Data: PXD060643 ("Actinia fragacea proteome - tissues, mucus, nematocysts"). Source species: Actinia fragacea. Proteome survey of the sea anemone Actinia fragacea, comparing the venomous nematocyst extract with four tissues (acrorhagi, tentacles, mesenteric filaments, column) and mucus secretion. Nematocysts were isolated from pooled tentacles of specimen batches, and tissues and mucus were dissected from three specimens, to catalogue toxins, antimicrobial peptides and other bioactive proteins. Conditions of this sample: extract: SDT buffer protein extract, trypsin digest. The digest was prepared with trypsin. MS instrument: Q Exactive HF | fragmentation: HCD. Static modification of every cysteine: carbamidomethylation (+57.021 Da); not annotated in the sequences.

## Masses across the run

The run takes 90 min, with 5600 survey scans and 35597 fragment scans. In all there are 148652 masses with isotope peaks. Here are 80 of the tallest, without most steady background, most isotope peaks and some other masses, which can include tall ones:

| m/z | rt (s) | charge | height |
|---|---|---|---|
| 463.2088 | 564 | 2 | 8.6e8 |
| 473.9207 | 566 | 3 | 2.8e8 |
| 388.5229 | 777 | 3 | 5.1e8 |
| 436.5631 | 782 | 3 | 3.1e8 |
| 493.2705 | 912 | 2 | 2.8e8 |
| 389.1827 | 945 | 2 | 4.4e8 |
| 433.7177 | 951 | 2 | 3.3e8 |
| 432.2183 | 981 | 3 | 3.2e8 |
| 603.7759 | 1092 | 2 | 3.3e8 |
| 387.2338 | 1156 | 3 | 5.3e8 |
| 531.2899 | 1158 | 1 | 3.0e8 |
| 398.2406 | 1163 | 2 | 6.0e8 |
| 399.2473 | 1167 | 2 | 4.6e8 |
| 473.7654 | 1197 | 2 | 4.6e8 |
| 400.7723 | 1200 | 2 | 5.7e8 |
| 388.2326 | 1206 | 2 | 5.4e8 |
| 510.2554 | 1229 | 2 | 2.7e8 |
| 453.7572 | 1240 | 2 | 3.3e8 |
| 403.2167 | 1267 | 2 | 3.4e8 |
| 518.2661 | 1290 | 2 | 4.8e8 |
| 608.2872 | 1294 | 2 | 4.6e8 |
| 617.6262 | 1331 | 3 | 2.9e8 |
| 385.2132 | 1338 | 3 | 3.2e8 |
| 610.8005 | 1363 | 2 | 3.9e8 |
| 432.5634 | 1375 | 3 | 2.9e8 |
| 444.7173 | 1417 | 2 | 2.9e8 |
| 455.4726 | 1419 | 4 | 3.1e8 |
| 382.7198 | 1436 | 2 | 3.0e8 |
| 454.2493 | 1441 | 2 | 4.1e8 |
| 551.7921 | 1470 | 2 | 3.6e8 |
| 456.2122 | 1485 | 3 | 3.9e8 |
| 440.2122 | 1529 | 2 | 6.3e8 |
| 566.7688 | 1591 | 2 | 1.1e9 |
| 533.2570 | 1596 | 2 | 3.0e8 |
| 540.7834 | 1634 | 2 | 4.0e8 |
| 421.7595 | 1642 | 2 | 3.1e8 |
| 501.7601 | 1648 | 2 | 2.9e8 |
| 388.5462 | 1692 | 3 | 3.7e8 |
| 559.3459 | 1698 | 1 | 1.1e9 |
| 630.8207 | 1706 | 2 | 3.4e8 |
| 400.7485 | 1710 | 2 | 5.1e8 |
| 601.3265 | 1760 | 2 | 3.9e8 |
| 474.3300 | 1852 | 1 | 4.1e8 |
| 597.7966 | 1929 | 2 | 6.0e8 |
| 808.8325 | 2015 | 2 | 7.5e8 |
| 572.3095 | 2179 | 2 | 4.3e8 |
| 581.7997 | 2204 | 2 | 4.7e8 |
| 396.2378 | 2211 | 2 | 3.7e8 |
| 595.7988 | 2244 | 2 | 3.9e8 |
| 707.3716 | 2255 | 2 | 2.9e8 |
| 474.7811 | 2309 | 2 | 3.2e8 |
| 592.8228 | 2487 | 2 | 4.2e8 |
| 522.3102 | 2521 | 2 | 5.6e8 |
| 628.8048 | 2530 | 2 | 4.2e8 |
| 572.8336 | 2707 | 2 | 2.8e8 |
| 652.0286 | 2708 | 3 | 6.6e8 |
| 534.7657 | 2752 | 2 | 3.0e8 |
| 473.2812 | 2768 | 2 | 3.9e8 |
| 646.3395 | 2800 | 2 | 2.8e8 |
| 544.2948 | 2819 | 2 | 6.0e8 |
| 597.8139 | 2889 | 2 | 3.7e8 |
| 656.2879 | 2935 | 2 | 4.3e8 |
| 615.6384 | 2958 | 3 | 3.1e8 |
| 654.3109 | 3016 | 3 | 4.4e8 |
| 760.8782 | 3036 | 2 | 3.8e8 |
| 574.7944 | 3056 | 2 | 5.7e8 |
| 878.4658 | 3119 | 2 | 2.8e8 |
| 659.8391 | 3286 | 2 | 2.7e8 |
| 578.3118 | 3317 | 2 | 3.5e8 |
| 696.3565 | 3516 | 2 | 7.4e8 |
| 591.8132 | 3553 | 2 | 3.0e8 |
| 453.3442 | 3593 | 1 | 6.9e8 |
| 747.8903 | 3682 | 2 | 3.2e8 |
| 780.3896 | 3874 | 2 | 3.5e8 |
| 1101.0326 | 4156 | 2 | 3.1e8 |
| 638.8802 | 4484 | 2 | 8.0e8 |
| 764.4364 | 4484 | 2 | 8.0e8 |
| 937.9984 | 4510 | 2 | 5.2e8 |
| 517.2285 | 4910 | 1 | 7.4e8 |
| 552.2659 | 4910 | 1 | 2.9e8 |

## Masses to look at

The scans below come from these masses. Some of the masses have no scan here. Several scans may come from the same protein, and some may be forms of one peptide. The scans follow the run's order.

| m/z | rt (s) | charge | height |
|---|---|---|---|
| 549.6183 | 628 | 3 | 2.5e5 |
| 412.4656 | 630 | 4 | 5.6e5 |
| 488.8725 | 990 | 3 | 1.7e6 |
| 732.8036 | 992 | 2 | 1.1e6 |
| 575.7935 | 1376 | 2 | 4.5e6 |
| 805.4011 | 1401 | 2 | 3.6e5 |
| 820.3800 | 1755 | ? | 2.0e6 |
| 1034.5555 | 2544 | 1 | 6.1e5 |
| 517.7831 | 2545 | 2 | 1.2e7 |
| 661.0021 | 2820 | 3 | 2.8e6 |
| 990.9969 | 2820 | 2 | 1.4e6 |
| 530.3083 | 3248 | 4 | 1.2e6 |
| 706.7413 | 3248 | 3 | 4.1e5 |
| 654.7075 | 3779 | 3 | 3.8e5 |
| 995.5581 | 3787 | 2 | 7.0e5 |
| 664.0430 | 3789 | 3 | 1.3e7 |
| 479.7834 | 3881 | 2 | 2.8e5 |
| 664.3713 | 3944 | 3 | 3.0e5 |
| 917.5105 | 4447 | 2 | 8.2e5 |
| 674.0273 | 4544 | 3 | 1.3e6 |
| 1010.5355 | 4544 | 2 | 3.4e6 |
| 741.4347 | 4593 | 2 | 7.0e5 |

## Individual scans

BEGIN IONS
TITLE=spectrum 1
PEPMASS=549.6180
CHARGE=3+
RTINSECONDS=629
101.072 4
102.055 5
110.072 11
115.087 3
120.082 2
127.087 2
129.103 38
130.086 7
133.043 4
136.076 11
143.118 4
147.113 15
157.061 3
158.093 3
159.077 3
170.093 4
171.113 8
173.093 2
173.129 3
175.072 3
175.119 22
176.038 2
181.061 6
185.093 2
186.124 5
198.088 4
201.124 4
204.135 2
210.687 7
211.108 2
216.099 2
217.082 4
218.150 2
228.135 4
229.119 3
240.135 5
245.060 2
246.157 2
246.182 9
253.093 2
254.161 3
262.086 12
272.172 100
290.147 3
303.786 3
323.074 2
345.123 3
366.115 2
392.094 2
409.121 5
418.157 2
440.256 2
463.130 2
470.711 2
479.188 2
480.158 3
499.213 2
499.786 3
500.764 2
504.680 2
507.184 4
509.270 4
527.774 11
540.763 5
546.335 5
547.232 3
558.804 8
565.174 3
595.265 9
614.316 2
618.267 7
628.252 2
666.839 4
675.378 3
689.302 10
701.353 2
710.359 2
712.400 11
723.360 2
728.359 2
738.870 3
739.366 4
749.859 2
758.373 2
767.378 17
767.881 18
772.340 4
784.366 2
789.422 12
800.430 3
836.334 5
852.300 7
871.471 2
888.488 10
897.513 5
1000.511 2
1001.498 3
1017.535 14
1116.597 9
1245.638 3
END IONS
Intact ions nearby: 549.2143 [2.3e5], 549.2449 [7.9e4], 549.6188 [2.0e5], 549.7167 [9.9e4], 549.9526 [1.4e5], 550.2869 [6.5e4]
Peptide: IGGSSEVEVNEKKDR (firm, 99%)
Interpreted peaks:
175.12 y1
767.88 y14 2+ iso1
767.38 y14 2+
1017.54 y8
789.42 y6
888.49 y7
1116.60 y9
558.80 y9 2+
171.11 b2
546.34 y4
102.06 Imm-E
739.37 y13 2+ iso1
666.84 y11 2+
143.12 a2
228.14 b3
509.27 y8 2+
1245.64 y10
675.38 y5
738.87 y13 2+
158.09 y1-NH3
290.15 y2
728.36 b14-NH3 2+
1000.51 y8-NH3
758.37 y14-H2O 2+
701.35 y12-H2O 2+
871.47 y7-NH3
710.36 y12 2+
614.32 y10-H2O 2+
Likely interfering peptide: NM[Oxidation]M[Oxidation]AACDPR, 2+, precursor 549.21. Ions: b2 262.09, y2 272.17, b3 409.12, b4 480.16, y4 547.23, y5 618.27, y6 689.30, y7 836.33

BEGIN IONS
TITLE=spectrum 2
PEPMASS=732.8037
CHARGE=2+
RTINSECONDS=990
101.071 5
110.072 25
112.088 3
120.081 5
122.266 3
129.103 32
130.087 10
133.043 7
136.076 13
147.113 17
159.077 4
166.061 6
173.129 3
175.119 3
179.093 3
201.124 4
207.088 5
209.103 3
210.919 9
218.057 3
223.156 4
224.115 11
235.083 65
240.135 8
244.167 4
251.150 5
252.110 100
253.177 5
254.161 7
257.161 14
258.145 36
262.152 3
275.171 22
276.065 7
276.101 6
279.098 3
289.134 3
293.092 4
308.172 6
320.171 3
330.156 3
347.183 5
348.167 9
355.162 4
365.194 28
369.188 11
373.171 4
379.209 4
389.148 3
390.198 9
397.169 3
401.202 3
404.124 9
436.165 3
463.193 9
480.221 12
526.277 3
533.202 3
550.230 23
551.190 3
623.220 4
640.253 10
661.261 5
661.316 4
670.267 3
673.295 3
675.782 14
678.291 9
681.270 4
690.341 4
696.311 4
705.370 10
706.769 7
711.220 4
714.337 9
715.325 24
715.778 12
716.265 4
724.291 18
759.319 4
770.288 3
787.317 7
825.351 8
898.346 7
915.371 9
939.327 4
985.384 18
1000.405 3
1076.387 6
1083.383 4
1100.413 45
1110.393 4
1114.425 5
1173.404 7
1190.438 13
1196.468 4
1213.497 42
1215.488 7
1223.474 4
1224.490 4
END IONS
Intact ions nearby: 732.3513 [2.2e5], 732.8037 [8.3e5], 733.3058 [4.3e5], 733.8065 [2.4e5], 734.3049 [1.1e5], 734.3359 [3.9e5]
Peptide: NHLDCFQCDQK (firm, 99%)
Interpreted peaks:
252.11 b2
235.08 b2-NH3
1100.41 y8
1213.50 y9
258.15 y2-NH3
129.10 y1-H2O
365.19 b3
110.07 Imm-H
550.23 y4
275.17 y2
985.38 y7
724.29 precursor-NH3 2+
147.11 y1
257.16 y2-H2O
675.78 y10 2+
1190.44 b9
480.22 b4
224.12 a2
130.09 y1-NH3
640.25 b5
404.12 internal-QCD
678.29 y5
348.17 b3-NH3
463.19 b4-NH3
915.37 b7
390.20 y3
825.35 y6
1173.40 b9-NH3
898.35 b7-NH3
787.32 b6
276.07 internal-DC
133.04 Imm-C(cam)
101.07 Imm-Q
120.08 Imm-F
251.15 internal-HL
347.18 b3-H2O
661.26 y5-NH3
223.16 internal-HL-CO
1083.38 y8-NH3
1196.47 y9-NH3
759.32 a6
623.22 b5-NH3
373.17 y3-NH3
389.15 internal-LDC
551.19 internal-DCFQ
436.17 internal-CFQ
533.20 y4-NH3
770.29 b6-NH3

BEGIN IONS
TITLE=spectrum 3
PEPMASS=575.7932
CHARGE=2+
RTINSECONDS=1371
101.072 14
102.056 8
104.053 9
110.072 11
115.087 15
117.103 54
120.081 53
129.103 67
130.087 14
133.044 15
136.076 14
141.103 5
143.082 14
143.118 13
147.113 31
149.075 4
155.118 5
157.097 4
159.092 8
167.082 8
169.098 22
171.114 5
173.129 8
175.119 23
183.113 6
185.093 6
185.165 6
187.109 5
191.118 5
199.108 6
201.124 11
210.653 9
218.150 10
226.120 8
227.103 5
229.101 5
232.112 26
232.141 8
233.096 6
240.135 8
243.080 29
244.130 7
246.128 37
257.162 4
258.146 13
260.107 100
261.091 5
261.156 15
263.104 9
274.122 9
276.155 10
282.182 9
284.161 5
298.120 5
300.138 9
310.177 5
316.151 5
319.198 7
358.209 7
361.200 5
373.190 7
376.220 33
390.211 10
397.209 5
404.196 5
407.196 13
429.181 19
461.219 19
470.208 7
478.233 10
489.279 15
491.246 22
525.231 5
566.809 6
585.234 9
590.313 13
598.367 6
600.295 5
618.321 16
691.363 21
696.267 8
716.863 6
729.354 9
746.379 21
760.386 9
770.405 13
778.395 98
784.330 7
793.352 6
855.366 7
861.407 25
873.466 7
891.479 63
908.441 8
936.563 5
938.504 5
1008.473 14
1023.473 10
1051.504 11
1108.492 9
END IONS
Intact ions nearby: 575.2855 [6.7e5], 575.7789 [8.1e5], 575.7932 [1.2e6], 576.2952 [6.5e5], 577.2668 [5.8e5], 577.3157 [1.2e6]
Peptide: VCISTVDGTAK (firm, 99%)
Interpreted peaks:
260.11 b2
778.40 y8
129.10 y1-H2O
891.48 y9
246.13 y5 2+
376.22 y4
147.11 y1
232.11 a2
491.25 y5
691.36 y7
133.04 Imm-C(cam)
130.09 y1-NH3
590.31 y6
201.12 y2-NH3
1051.50 y10
218.15 y2
760.39 y8-H2O
373.19 b3
319.20 y3
358.21 y4-H2O
873.47 y9-H2O
316.15 internal-TVD
Likely interfering peptide: AAFDQEVNTR, 2+, precursor 575.78. Ions: b2 143.08, y1 175.12, y3 390.21, y4 489.28, y5 618.32, y6 746.38, y7 861.41, y8 1008.47

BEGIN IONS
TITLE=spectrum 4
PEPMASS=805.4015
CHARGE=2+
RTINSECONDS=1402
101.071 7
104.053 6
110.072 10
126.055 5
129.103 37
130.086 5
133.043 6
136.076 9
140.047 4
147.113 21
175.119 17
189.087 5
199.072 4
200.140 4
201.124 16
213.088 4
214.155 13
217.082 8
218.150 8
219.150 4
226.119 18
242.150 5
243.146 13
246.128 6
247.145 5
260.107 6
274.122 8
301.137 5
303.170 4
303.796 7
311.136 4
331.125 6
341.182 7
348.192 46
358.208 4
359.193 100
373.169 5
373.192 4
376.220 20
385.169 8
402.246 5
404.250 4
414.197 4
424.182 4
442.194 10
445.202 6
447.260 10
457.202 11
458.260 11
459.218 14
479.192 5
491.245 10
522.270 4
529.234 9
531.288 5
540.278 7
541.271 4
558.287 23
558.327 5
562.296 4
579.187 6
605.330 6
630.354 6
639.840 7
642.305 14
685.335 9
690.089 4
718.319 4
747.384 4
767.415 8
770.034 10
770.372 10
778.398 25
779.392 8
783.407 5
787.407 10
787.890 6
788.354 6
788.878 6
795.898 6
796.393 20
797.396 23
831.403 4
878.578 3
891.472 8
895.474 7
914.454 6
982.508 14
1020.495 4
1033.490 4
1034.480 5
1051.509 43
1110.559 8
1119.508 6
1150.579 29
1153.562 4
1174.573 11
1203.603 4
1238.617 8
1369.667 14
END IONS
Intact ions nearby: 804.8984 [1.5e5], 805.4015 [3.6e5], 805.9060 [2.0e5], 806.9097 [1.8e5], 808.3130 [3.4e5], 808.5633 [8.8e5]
Peptide: DTNKVCISTVDGTAK as its M+1 isotope (firm, 99%)
Interpreted peaks:
359.19 y4-NH3
1051.51 y10
129.10 y1-H2O
1150.58 y11
778.40 y8
558.29 b5
147.11 y1
376.22 y4
796.39 precursor-NH3 2+
201.12 y2-NH3
459.22 b4
243.15 internal-NK
442.19 b4-NH3
491.25 y5
218.15 y2
274.12 internal-CI
217.08 b2
891.47 y9
639.84 y12 2+
540.28 b5-H2O
795.90 precursor-H2O 2+
246.13 internal-CI-CO
260.11 internal-VC
331.13 b3
133.04 Imm-C(cam)
373.17 internal-TVDG
1034.48 y10-NH3
189.09 a2
130.09 y1-NH3
200.14 y2-H2O
718.32 b6
1033.49 y10-H2O
199.07 b2-H2O
831.40 b7
358.21 y4-H2O
373.19 internal-VCI
747.38 y14 2+

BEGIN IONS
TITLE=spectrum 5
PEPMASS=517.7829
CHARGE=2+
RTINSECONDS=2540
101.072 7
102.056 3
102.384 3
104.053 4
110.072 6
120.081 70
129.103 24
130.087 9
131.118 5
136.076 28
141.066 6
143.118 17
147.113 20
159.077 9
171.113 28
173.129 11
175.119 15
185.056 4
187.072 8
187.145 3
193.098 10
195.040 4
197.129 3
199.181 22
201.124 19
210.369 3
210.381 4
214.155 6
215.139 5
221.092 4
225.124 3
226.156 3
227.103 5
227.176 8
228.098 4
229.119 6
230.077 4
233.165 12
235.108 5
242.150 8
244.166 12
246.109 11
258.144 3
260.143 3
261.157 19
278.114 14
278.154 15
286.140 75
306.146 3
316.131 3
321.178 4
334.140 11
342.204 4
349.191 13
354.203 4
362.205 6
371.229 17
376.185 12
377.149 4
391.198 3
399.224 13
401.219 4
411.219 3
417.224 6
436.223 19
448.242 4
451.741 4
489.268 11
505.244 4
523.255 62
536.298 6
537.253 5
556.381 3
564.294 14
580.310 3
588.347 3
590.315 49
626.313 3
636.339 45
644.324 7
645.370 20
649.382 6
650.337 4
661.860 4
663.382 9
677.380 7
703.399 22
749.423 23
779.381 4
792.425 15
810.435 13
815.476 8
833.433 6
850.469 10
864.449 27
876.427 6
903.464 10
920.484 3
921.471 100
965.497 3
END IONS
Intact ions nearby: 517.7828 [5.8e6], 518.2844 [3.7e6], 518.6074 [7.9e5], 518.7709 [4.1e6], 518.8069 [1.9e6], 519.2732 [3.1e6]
Peptide: IGDLISSAMK (firm, 99%)
Interpreted peaks:
921.47 y9
286.14 b3
523.26 y5
636.34 y6
171.11 b2
864.45 y8
129.10 y1-H2O
749.42 y7
147.11 y1
436.22 y4
371.23 a4
143.12 a2
278.15 y2
349.19 y3
399.22 b4
246.11 internal-SSA
903.46 y9-H2O
130.09 y1-NH3
228.10 internal-SSA-H2O
377.15 internal-SSAM
505.24 y5-H2O
104.05 Imm-M
342.20 internal-DLI
258.14 a3
260.14 y2-H2O

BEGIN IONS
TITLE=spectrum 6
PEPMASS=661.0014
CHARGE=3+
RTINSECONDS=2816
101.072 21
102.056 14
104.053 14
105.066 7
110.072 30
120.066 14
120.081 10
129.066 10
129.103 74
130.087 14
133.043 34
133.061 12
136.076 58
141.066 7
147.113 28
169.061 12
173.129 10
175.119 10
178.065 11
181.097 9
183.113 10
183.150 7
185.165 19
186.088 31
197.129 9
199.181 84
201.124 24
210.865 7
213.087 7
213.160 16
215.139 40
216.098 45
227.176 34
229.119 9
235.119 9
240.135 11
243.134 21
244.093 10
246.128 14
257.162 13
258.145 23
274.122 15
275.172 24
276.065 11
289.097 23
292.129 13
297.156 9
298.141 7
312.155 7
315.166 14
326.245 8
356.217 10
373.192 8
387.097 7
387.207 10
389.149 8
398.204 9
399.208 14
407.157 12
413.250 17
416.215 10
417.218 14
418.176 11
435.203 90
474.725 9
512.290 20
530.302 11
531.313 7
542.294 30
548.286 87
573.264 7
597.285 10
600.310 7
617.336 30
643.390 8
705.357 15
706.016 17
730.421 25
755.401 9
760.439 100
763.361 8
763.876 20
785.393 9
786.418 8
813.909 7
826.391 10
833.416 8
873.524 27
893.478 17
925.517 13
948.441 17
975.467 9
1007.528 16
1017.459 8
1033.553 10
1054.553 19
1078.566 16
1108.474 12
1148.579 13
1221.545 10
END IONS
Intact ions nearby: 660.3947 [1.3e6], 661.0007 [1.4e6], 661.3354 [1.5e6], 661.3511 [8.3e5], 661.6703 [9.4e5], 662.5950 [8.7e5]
Peptide: GQKVEYQDCLVLLCQK (firm, 99%)
Interpreted peaks:
760.44 y6
435.20 y3
548.29 y4
129.10 y1-H2O
136.08 Imm-Y
133.04 Imm-C(cam)
186.09 b2
542.29 b5
147.11 y1
873.52 y7
275.17 y2
258.15 y2-NH3
101.07 Imm-Q
948.44 b8
413.25 b4
705.36 b6
130.09 y1-NH3
102.06 Imm-E
1148.58 y9
257.16 y2-H2O
169.06 b2-NH3
1108.47 b9
407.16 internal-YQD
418.18 y3-NH3
1033.55 y8
387.21 internal-LLC
297.16 b3-NH3
474.73 b8 2+
833.42 b7
326.25 internal-LVL
389.15 internal-DCL
373.19 internal-CLV

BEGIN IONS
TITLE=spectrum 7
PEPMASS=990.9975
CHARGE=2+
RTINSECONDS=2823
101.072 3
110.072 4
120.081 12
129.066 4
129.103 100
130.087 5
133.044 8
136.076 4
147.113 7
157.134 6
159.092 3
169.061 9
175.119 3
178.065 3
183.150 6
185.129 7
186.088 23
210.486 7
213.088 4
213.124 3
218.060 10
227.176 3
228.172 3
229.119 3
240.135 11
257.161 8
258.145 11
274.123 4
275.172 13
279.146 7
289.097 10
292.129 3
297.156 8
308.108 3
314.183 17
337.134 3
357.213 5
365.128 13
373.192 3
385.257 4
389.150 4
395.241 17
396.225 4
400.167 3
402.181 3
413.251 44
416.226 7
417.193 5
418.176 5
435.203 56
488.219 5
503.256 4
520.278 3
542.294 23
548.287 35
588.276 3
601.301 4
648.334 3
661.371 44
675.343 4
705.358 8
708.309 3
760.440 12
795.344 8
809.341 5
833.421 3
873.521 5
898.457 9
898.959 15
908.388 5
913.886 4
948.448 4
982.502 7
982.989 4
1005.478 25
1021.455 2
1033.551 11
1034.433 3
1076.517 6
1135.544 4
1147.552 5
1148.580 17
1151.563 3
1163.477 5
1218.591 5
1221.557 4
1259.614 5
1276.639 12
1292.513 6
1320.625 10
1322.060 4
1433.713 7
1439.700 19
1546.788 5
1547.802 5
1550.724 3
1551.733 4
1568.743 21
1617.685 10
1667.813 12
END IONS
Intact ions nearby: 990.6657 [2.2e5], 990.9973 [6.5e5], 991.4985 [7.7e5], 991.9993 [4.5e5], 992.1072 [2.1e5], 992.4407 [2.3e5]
The same neutral mass as scan 6, at another charge and at about the same time. Recurring here: that scan's y1, y2, y3, y4, y6, y7, y8 and y9.
Peptide: GQKVEYQDCLVLLCQK (firm, 99%)
Interpreted peaks:
129.10 y1-H2O
435.20 y3
413.25 b4
661.37 y5
548.29 y4
542.29 b5
186.09 b2
1568.74 y12
1439.70 y11
1148.58 y9
314.18 b3
395.24 b4-H2O
898.96 y14 2+ iso1
275.17 y2
1667.81 y13
1276.64 y10
760.44 y6
258.15 y2-NH3
1033.55 y8
289.10 internal-CQ
1320.63 b11
169.06 b2-NH3
898.46 y14 2+
705.36 b6
297.16 b3-NH3
133.04 Imm-C(cam)
257.16 y2-H2O
147.11 y1
1433.71 b12
357.21 internal-KVE
1547.80 b13 iso1
873.52 y7
1259.61 y10-NH3
488.22 internal-DCLV
417.19 y3-H2O
130.09 y1-NH3
1546.79 b13
418.18 y3-NH3
385.26 a4
948.45 b8
389.15 internal-DCL
1221.56 b10
136.08 Imm-Y
396.23 b4-NH3
1551.73 y12-NH3
274.12 internal-CL
227.18 internal-LL
833.42 b7
1550.72 y12-H2O
228.17 internal-KV
402.18 internal-LCQ
101.07 Imm-Q
373.19 internal-CLV
292.13 internal-YQ
520.28 internal-KVEY
229.12 internal-VE

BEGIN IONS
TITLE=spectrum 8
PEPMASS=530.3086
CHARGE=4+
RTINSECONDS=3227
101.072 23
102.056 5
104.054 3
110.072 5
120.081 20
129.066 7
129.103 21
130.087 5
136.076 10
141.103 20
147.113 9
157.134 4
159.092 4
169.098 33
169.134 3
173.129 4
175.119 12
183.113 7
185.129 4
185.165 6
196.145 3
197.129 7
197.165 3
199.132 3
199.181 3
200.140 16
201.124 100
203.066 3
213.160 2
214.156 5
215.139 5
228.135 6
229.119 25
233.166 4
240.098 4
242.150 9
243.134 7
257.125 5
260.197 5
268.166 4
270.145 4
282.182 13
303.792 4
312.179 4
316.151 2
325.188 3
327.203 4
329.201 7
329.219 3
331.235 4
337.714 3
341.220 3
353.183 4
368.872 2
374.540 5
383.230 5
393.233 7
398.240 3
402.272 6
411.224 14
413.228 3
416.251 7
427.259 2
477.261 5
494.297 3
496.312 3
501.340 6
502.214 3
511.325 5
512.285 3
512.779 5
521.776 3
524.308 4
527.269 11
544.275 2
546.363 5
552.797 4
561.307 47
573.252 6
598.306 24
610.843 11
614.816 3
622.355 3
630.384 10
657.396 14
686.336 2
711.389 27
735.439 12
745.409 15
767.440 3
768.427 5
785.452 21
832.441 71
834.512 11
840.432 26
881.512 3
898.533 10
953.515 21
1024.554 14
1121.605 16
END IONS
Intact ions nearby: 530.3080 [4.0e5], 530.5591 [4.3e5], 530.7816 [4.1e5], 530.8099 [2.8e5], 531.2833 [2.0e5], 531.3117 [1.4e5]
Peptide: KISSIQQIVPALELANTHR (firm, 99%)
Interpreted peaks:
561.31 y10 2+
711.39 y6
840.43 y7
598.31 y5
101.07 Imm-Q
785.45 b7
953.52 y8
1121.61 y10
411.22 internal-PALE
1024.55 y9
657.40 b6
282.18 internal-PAL
175.12 y1
527.27 y4
610.84 y11 2+
898.53 b8
329.20 b6 2+
393.23 b7 2+
416.25 b4
102.06 Imm-E
768.43 b7-NH3
477.26 y8 2+
110.07 Imm-H
374.54 y10 3+
512.78 y9 2+
511.33 b5-H2O
524.31 internal-PALEL
552.80 y10-NH3 2+
312.18 y2
268.17 internal-VPA
341.22 internal-QIV
881.51 b8-NH3
767.44 b7-H2O
413.23 y3
398.24 b4-H2O
329.22 b3
427.26 internal-ALEL

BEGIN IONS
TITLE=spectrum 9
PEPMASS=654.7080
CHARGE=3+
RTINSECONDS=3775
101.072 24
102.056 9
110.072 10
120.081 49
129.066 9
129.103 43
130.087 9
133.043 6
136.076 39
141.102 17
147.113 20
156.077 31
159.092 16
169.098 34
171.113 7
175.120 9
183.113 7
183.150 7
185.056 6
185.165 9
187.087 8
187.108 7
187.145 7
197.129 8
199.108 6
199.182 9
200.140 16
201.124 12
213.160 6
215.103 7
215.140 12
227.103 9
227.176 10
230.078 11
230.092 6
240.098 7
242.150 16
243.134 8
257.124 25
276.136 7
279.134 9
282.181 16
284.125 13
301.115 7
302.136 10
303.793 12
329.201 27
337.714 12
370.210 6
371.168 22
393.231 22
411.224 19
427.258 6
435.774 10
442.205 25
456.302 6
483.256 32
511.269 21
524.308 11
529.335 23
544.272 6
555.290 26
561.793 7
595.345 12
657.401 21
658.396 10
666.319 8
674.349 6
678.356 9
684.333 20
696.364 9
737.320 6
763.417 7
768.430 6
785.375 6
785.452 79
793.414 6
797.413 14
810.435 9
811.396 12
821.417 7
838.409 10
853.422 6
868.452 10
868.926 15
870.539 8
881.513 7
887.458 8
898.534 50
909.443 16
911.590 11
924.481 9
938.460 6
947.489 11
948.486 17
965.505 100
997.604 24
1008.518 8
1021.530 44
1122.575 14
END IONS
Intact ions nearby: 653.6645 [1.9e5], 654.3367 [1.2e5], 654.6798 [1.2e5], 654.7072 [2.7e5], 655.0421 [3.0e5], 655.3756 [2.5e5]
Compared with scan 8, this peptide measures about 156.10 Da lighter. Shared peaks include scan 8's b6 2+, b7, b7 2+ and b8. Moved by the same mass: that scan's y2 to 156.08 (y1 here), y3 to 257.12 (y2 here), y4 to 371.17 (y3 here), y5 to 442.21 (y4 here), y6 to 555.29 (y5 here).
Peptide: KISSIQQIVPALELANTH (firm, 99%)
Interpreted peaks:
965.51 y9
785.45 b7
898.53 b8
169.10 internal-PA
483.26 y9 2+
156.08 y1
329.20 b6 2+
555.29 y5
257.12 y2
442.21 y4
101.07 Imm-Q
997.60 b9
529.34 b5
371.17 y3
393.23 b7 2+
684.33 y6
411.22 internal-PALE
141.10 internal-PA-CO
948.49 y9-NH3
242.15 internal-IQ
282.18 internal-PAL
797.41 y7
201.12 internal-IS
595.35 internal-PALELA
215.14 internal-LE-CO
947.49 y9-H2O
524.31 internal-PALEL
868.45 y8
110.07 Imm-H
102.06 Imm-E
185.17 internal-IV-CO
129.07 y2 2+
243.13 internal-LE
197.13 internal-VP
666.32 y6-H2O
870.54 a8
881.51 b8-NH3
183.11 internal-IS-H2O
370.21 internal-IQQ
213.16 internal-IV
768.43 b7-NH3
427.26 internal-ALEL

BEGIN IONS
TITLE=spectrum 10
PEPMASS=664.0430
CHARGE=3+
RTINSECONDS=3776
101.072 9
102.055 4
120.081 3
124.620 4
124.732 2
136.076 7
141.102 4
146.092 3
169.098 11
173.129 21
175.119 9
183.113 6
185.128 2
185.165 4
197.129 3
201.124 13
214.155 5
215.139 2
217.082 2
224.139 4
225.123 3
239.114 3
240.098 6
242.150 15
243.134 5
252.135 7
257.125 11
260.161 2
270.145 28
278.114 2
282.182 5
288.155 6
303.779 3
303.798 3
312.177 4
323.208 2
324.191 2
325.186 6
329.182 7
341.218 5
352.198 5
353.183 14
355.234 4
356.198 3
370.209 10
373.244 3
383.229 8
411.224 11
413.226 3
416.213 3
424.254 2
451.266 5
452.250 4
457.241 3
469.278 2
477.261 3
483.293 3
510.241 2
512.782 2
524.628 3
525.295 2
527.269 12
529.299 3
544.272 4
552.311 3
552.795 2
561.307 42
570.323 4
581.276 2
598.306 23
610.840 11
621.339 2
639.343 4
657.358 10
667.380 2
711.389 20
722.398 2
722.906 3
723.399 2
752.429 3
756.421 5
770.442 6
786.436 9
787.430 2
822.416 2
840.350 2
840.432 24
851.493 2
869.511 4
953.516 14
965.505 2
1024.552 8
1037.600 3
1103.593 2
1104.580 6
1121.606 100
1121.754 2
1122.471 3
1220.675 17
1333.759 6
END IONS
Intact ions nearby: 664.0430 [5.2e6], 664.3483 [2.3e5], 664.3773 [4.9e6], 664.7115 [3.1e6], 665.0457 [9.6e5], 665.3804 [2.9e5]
Compared with scan 8, the neutral mass is about 128.10 Da lighter. Recurring here: that scan's y7, y8, y8 2+, y9, y9 2+, y10, y10 2+ and y11 2+. Shifted by that mass: scan 8's b3 to 201.12 (b2 here), b4 to 288.16 (b3 here), b6 to 529.30 (b5 here), b7 to 657.36 (b6 here), b8 to 770.44 (b7 here).
Peptide: ISSIQQIVPALELANTHR (firm, 99%)
Interpreted peaks:
1121.61 y10
561.31 y10 2+
270.15 b3-H2O
840.43 y7
598.31 y5
173.13 a2
711.39 y6
1220.68 y11
242.15 internal-IQ
953.52 y8
201.12 b2
527.27 y4
169.10 internal-PA
257.13 internal-QQ
610.84 y11 2+
411.22 internal-PALE
370.21 internal-IQQ
657.36 b6
786.44 y14-H2O 2+
175.12 y1
101.07 Imm-Q
383.23 b4-H2O
1024.55 y9
329.18 internal-SIQ
183.11 b2-H2O
288.16 b3
1333.76 y12
1104.58 y10-NH3
770.44 b7
282.18 internal-PAL
214.16 internal-IQ-CO
341.22 internal-QIV
243.13 internal-LE
639.34 b6-H2O
141.10 internal-PA-CO
869.51 b8
312.18 y2
102.06 Imm-E
1037.60 b10
239.11 internal-TH
457.24 internal-SIQQ
413.23 y3
197.13 internal-VP
529.30 b5
722.91 y13-NH3 2+
752.43 b7-H2O
477.26 y8 2+
416.21 internal-SSIQ
356.20 y6 2+
483.29 internal-IQQI
225.12 internal-LE-H2O
667.38 y12 2+
851.49 b8-H2O
215.14 internal-LE-CO
581.28 y5-NH3
1103.59 y10-H2O
552.80 y10-NH3 2+
510.24 y4-NH3
822.42 y7-H2O
260.16 a3
185.13 internal-AL
512.78 y9 2+
469.28 internal-QQIV

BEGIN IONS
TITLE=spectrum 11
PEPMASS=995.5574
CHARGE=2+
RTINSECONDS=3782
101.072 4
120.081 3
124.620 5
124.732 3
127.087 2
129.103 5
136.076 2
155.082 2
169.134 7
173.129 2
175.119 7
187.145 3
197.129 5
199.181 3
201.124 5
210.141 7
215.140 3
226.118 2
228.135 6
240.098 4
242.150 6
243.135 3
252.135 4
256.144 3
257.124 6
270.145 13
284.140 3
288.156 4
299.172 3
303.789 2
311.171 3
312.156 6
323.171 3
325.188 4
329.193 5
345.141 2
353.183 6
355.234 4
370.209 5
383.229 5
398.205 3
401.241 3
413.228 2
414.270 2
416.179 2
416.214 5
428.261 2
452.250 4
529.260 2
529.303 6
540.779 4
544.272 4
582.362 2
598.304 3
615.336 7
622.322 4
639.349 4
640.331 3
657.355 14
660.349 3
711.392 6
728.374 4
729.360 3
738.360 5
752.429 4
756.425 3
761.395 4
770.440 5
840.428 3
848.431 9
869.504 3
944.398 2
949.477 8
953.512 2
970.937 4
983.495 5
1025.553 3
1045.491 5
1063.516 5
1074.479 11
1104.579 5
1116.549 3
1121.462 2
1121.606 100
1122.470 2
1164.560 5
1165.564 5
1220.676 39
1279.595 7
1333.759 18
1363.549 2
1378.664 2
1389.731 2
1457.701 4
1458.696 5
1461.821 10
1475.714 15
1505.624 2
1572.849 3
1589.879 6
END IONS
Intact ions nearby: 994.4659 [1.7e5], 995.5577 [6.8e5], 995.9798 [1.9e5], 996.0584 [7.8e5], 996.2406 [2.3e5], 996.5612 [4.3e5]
Same neutral mass as scan 10, in a different charge state and at about the same time. Recurring here: scan 10's y3, y5, y6, y7, y8, y10, y11 and y12.
Peptide: ISSIQQIVPALELANTHR (firm, 99%)
Interpreted peaks:
1121.61 y10
1220.68 y11
1333.76 y12
657.36 b6
270.15 b3-H2O
1461.82 y13
175.12 y1
169.13 internal-VP-CO
529.30 b5
242.15 internal-IQ
257.12 internal-QQ
1589.88 y14
711.39 y6
197.13 internal-VP
370.21 internal-IQQ
201.12 b2
416.21 internal-SSIQ
383.23 b4-H2O
1104.58 y10-NH3
770.44 b7
101.07 Imm-Q
639.35 b6-H2O
288.16 b3
752.43 b7-H2O
640.33 b6-NH3
869.50 b8
215.14 internal-LE-CO
840.43 y7
243.14 internal-LE
401.24 b4
598.30 y5
1572.85 y14-NH3
299.17 internal-LAN
413.23 y3
173.13 a2
953.51 y8

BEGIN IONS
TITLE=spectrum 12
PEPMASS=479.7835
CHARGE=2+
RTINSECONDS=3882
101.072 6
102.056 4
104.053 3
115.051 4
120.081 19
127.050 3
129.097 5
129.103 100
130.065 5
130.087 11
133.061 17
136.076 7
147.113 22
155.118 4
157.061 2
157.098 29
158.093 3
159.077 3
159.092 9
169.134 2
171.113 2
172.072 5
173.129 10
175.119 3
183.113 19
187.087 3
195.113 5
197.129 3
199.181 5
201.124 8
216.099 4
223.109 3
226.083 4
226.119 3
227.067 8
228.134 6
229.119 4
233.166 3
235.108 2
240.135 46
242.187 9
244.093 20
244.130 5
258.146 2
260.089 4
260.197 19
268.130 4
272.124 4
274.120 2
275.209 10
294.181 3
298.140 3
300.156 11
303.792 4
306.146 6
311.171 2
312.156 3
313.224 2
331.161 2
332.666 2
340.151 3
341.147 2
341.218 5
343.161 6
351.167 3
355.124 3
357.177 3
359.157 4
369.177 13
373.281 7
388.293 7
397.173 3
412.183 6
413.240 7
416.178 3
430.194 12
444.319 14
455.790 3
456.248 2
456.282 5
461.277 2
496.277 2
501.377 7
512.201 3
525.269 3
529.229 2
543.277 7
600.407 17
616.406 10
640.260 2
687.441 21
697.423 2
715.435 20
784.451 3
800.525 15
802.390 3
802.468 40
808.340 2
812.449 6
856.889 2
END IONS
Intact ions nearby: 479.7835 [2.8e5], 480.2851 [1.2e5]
Peptide: [Carbamyl]-LSDGVAILK (fair, 80%)
Interpreted peaks:
129.10 a1
802.47 y8
157.10 b1
147.11 y1
715.44 y7
260.20 y2
600.41 y6
444.32 y4
130.09 y1-NH3
242.19 y2-H2O
373.28 y3
343.16 internal-DGVA
812.45 b8
228.13 internal-GVA
341.22 internal-GVAI
244.13 b2
260.09 internal-SDG
359.16 b3
272.12 internal-DGV
784.45 y8-H2O
226.12 b2-H2O
416.18 b4
341.15 b3-H2O
697.42 y7-H2O
331.16 a3

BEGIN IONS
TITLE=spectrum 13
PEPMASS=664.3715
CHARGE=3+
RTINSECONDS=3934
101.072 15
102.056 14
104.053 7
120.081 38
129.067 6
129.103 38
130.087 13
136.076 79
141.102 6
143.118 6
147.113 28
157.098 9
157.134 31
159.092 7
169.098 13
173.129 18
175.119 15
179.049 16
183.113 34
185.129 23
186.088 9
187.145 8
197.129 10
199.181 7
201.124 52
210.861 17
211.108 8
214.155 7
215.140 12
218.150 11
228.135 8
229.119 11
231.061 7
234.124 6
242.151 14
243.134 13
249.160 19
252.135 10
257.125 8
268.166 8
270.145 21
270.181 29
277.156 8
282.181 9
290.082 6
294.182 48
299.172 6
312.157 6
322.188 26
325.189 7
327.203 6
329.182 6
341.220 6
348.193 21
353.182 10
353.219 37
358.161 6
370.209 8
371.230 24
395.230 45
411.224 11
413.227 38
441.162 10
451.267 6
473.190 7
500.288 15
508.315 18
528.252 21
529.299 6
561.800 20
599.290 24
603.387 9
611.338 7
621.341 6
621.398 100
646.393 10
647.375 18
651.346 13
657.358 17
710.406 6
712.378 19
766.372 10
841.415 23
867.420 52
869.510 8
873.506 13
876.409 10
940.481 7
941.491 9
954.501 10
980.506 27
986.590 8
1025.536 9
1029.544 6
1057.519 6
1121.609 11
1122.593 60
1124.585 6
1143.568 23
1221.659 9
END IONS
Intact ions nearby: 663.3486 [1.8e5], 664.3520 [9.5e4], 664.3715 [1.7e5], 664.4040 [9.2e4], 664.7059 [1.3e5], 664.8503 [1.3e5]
Against scan 10, the neutral mass is about 0.99 Da heavier. Shared peaks include scan 10's b2, b5, b6, b8, y1 and y3. Shifted by that mass: scan 10's y4 to 528.25, y5 to 599.29, y6 to 712.38, y7 to 841.42, y8 to 954.50.
Peptide: ISSIQQIVPALELAN[Deamidated]THR (firm, 99%)
Interpreted peaks:
1122.59 y10
201.12 b2
413.23 y3
183.11 b2-H2O
599.29 y5
841.42 y7
270.15 b3-H2O
528.25 y4
561.80 y10 2+
712.38 y6
173.13 a2
657.36 b6
175.12 y1
101.07 Imm-Q
102.06 Imm-E
411.22 internal-PALE
954.50 y8
1025.54 y9
1221.66 y11
282.18 internal-PAL
370.21 internal-IQQ
869.51 b8
268.17 internal-VPA
611.34 y11 2+
529.30 b5
329.18 internal-SIQ
341.22 internal-QIV

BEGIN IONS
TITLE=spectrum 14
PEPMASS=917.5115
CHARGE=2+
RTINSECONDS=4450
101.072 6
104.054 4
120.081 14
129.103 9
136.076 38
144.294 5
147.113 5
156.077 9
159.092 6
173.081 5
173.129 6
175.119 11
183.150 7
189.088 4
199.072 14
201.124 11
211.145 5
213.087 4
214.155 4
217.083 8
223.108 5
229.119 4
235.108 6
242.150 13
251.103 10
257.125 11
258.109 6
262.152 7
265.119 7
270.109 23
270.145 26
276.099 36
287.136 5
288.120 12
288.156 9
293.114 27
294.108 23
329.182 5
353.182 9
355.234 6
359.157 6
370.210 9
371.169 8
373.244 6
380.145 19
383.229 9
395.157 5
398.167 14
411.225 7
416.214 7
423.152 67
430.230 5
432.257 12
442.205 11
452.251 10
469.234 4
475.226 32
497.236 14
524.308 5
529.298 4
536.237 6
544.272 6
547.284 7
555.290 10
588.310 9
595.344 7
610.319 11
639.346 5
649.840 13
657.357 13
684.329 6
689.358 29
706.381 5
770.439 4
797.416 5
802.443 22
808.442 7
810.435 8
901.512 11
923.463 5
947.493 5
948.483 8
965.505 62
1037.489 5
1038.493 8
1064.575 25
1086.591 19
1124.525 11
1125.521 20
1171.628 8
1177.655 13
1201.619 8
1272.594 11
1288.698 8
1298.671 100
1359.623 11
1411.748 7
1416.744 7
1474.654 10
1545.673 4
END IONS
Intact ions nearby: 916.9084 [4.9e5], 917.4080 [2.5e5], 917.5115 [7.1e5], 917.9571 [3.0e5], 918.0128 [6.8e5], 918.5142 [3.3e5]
Relative to scan 9, this peptide measures about 128.09 Da lighter. Recurring here: scan 9's y1, y2, y3, y4, y5, y6, y7 and y9. Moved by the same mass: scan 9's b7 to 657.36 (b6 here), b8 to 770.44 (b7 here).
Peptide: ISSIQQIVPALELANTH (firm, 99%)
Interpreted peaks:
965.51 y9
270.15 b3-H2O
1064.58 y10
1177.66 y11
657.36 b6
257.13 y2
442.21 y4
201.12 b2
555.29 y5
383.23 b4-H2O
370.21 internal-IQQ
288.16 b3
156.08 y1
948.48 y9-NH3
1288.70 y12-NH3
371.17 y3
595.34 internal-PALELA
411.23 internal-PALE
416.21 internal-SSIQ
808.44 y15-H2O 2+
1416.74 y13-NH3
173.13 a2
101.07 Imm-Q
684.33 y6
639.35 b6-H2O
797.42 y7
524.31 internal-PALEL
947.49 y9-H2O
287.14 internal-ANT
329.18 internal-SIQ
770.44 b7
529.30 b5

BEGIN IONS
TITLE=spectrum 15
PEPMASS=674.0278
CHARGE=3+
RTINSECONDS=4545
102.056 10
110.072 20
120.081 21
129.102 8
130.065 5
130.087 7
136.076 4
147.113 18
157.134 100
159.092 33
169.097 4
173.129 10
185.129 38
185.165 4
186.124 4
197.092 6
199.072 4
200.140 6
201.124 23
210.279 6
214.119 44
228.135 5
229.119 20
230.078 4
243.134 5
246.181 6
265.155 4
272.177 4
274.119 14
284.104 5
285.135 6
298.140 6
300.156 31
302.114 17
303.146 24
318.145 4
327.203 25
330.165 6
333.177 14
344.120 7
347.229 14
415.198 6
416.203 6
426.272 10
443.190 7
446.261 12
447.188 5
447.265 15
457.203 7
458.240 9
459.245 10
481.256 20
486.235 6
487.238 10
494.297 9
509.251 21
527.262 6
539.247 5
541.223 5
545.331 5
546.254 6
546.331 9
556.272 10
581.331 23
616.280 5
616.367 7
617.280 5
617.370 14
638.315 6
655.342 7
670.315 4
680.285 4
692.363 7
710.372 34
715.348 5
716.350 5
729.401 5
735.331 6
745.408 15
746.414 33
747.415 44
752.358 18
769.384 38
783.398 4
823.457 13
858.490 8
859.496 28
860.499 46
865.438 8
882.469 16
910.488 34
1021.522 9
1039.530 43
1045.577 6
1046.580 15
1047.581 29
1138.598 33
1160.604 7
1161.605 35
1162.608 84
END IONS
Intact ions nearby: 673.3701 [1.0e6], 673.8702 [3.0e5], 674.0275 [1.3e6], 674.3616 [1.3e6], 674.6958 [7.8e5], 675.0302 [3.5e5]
Peptide: VNIVDNNIVESLESFTVK (firm, 99%)
Interpreted peaks:
214.12 b2
1039.53 y9
769.38 b7
710.37 y6
910.49 y8
1138.60 y10
327.20 b3
581.33 y5
120.08 Imm-F
752.36 b7-NH3
147.11 y1
882.47 b8
347.23 y3
823.46 y7
102.06 Imm-E
426.27 b4
494.30 y4
1021.52 y9-H2O
129.10 y1-H2O
865.44 b8-NH3
443.19 internal-VDNN
655.34 b6
692.36 y6-H2O
130.09 y1-NH3
457.20 internal-DNNI
344.12 internal-DNN
330.17 internal-ESL
638.32 b6-NH3
246.18 y2
197.09 b2-NH3
186.12 a2

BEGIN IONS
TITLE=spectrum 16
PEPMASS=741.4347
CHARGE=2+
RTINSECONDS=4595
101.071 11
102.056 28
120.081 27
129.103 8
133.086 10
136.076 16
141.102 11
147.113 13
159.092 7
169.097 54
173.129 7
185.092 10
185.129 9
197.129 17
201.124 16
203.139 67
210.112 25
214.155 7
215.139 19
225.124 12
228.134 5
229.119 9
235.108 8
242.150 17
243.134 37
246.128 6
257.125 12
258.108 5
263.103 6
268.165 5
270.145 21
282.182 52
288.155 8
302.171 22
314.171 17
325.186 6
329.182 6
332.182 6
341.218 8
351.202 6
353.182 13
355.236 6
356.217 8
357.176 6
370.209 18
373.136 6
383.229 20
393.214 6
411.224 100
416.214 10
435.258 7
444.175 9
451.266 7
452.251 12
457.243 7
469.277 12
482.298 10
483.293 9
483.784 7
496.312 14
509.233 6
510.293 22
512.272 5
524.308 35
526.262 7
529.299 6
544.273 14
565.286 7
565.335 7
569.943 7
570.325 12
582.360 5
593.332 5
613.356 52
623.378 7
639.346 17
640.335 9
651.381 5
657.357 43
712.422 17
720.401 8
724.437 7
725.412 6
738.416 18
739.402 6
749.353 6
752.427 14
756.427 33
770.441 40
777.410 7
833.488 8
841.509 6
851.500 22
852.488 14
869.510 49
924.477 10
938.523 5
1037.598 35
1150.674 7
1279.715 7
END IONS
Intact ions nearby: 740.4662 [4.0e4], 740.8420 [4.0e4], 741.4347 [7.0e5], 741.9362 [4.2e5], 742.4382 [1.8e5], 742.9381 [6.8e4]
Relative to scan 14, this peptide measures about 352.15 Da lighter. Recurring here: that scan's b2, b3, b5, b6 and b7. Moved by the same mass: that scan's y5 to 203.14 (y2 here), y6 to 332.18 (y3 here), y9 to 613.36 (y6 here), y10 to 712.42 (y7 here).
Peptide: ISSIQQIVPALELA (firm, 99%)
Interpreted peaks:
411.22 internal-PALE
203.14 y2
613.36 y6
282.18 internal-PAL
869.51 b8
657.36 b6
770.44 b7
1037.60 b10
524.31 internal-PALEL
102.06 Imm-E
851.50 b8-H2O
270.15 b3-H2O
383.23 b4-H2O
370.21 internal-IQQ
712.42 y7
314.17 y3-H2O
639.35 b6-H2O
201.12 b2
752.43 b7-H2O
852.49 b8-NH3
469.28 internal-QQIV
101.07 Imm-Q
416.21 internal-SSIQ
185.13 y2-H2O
483.29 internal-IQQI
640.34 b6-NH3
356.22 internal-LEL
341.22 internal-QIV
288.16 b3
1150.67 b11
1279.72 b12
457.24 internal-SIQQ
173.13 a2
529.30 b5
841.51 a8
329.18 internal-SIQ
332.18 y3
268.17 internal-VPA
512.27 b5-NH3

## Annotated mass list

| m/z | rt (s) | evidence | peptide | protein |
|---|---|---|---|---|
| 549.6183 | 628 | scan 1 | IGGSSEVEVNEKKDR | 60 kDa heat shock protein, mitochondrial-like (A0A6P8HZE9) |
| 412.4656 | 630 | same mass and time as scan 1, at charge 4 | IGGSSEVEVNEKKDR | 60 kDa heat shock protein, mitochondrial-like (A0A6P8HZE9) |
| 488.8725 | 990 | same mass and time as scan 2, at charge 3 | NHLDCFQCDQK | Uncharacterized protein LOC116303960 (A0A6P8IT64) |
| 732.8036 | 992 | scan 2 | NHLDCFQCDQK | Uncharacterized protein LOC116303960 (A0A6P8IT64) |
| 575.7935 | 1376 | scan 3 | VCISTVDGTAK | Uncharacterized protein LOC116303960 (A0A6P8IT64) |
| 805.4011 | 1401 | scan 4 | DTNKVCISTVDGTAK as its M+1 isotope | Uncharacterized protein LOC116303960 (A0A6P8IT64) |
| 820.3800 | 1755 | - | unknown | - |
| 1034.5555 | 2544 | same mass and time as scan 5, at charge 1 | IGDLISSAMK | 60 kDa heat shock protein, mitochondrial-like (A0A6P8HZE9) |
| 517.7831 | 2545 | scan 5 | IGDLISSAMK | 60 kDa heat shock protein, mitochondrial-like (A0A6P8HZE9) |
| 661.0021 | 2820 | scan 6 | GQKVEYQDCLVLLCQK | 60 kDa heat shock protein, mitochondrial-like (A0A6P8HZE9) |
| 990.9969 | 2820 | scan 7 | GQKVEYQDCLVLLCQK | 60 kDa heat shock protein, mitochondrial-like (A0A6P8HZE9) |
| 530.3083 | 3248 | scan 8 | KISSIQQIVPALELANTHR | 60 kDa heat shock protein, mitochondrial-like (A0A6P8HZE9) |
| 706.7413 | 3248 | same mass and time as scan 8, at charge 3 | KISSIQQIVPALELANTHR | 60 kDa heat shock protein, mitochondrial-like (A0A6P8HZE9) |
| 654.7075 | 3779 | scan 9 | KISSIQQIVPALELANTH | 60 kDa heat shock protein, mitochondrial-like (A0A6P8HZE9) |
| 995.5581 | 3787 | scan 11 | ISSIQQIVPALELANTHR | 60 kDa heat shock protein, mitochondrial-like (A0A6P8HZE9) |
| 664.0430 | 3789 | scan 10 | ISSIQQIVPALELANTHR | 60 kDa heat shock protein, mitochondrial-like (A0A6P8HZE9) |
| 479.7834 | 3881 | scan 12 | [Carbamyl]-LSDGVAILK (uncertain) | 60 kDa heat shock protein, mitochondrial-like (A0A6P8HZE9), if the peptide is right |
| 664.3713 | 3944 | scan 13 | ISSIQQIVPALELAN[Deamidated]THR | 60 kDa heat shock protein, mitochondrial-like (A0A6P8HZE9) |
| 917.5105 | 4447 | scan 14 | ISSIQQIVPALELANTH | 60 kDa heat shock protein, mitochondrial-like (A0A6P8HZE9) |
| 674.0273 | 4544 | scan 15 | VNIVDNNIVESLESFTVK | Uncharacterized protein LOC116303960 (A0A6P8IT64) |
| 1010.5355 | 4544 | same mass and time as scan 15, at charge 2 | VNIVDNNIVESLESFTVK | Uncharacterized protein LOC116303960 (A0A6P8IT64) |
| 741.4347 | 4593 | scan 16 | ISSIQQIVPALELA | 60 kDa heat shock protein, mitochondrial-like (A0A6P8HZE9) |

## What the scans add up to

- Scans 1, 5, 6, 7, 8, 9, 10, 11, 13, 14 and 16: 8 peptides of 60 kDa heat shock protein, mitochondrial-like (LOC116296731, A0A6P8HZE9, Actinia tenebrosa). These scans cover residues 191-200, 243-277 and 415-429 of its 585 residues. Scan 12 may belong here too.
- Scans 2, 3, 4 and 15: 4 peptides of Uncharacterized protein LOC116303960 (LOC116303960, A0A6P8IT64, Actinia tenebrosa). These scans cover residues 44-54, 317-331 and 808-825 of its 1577 residues.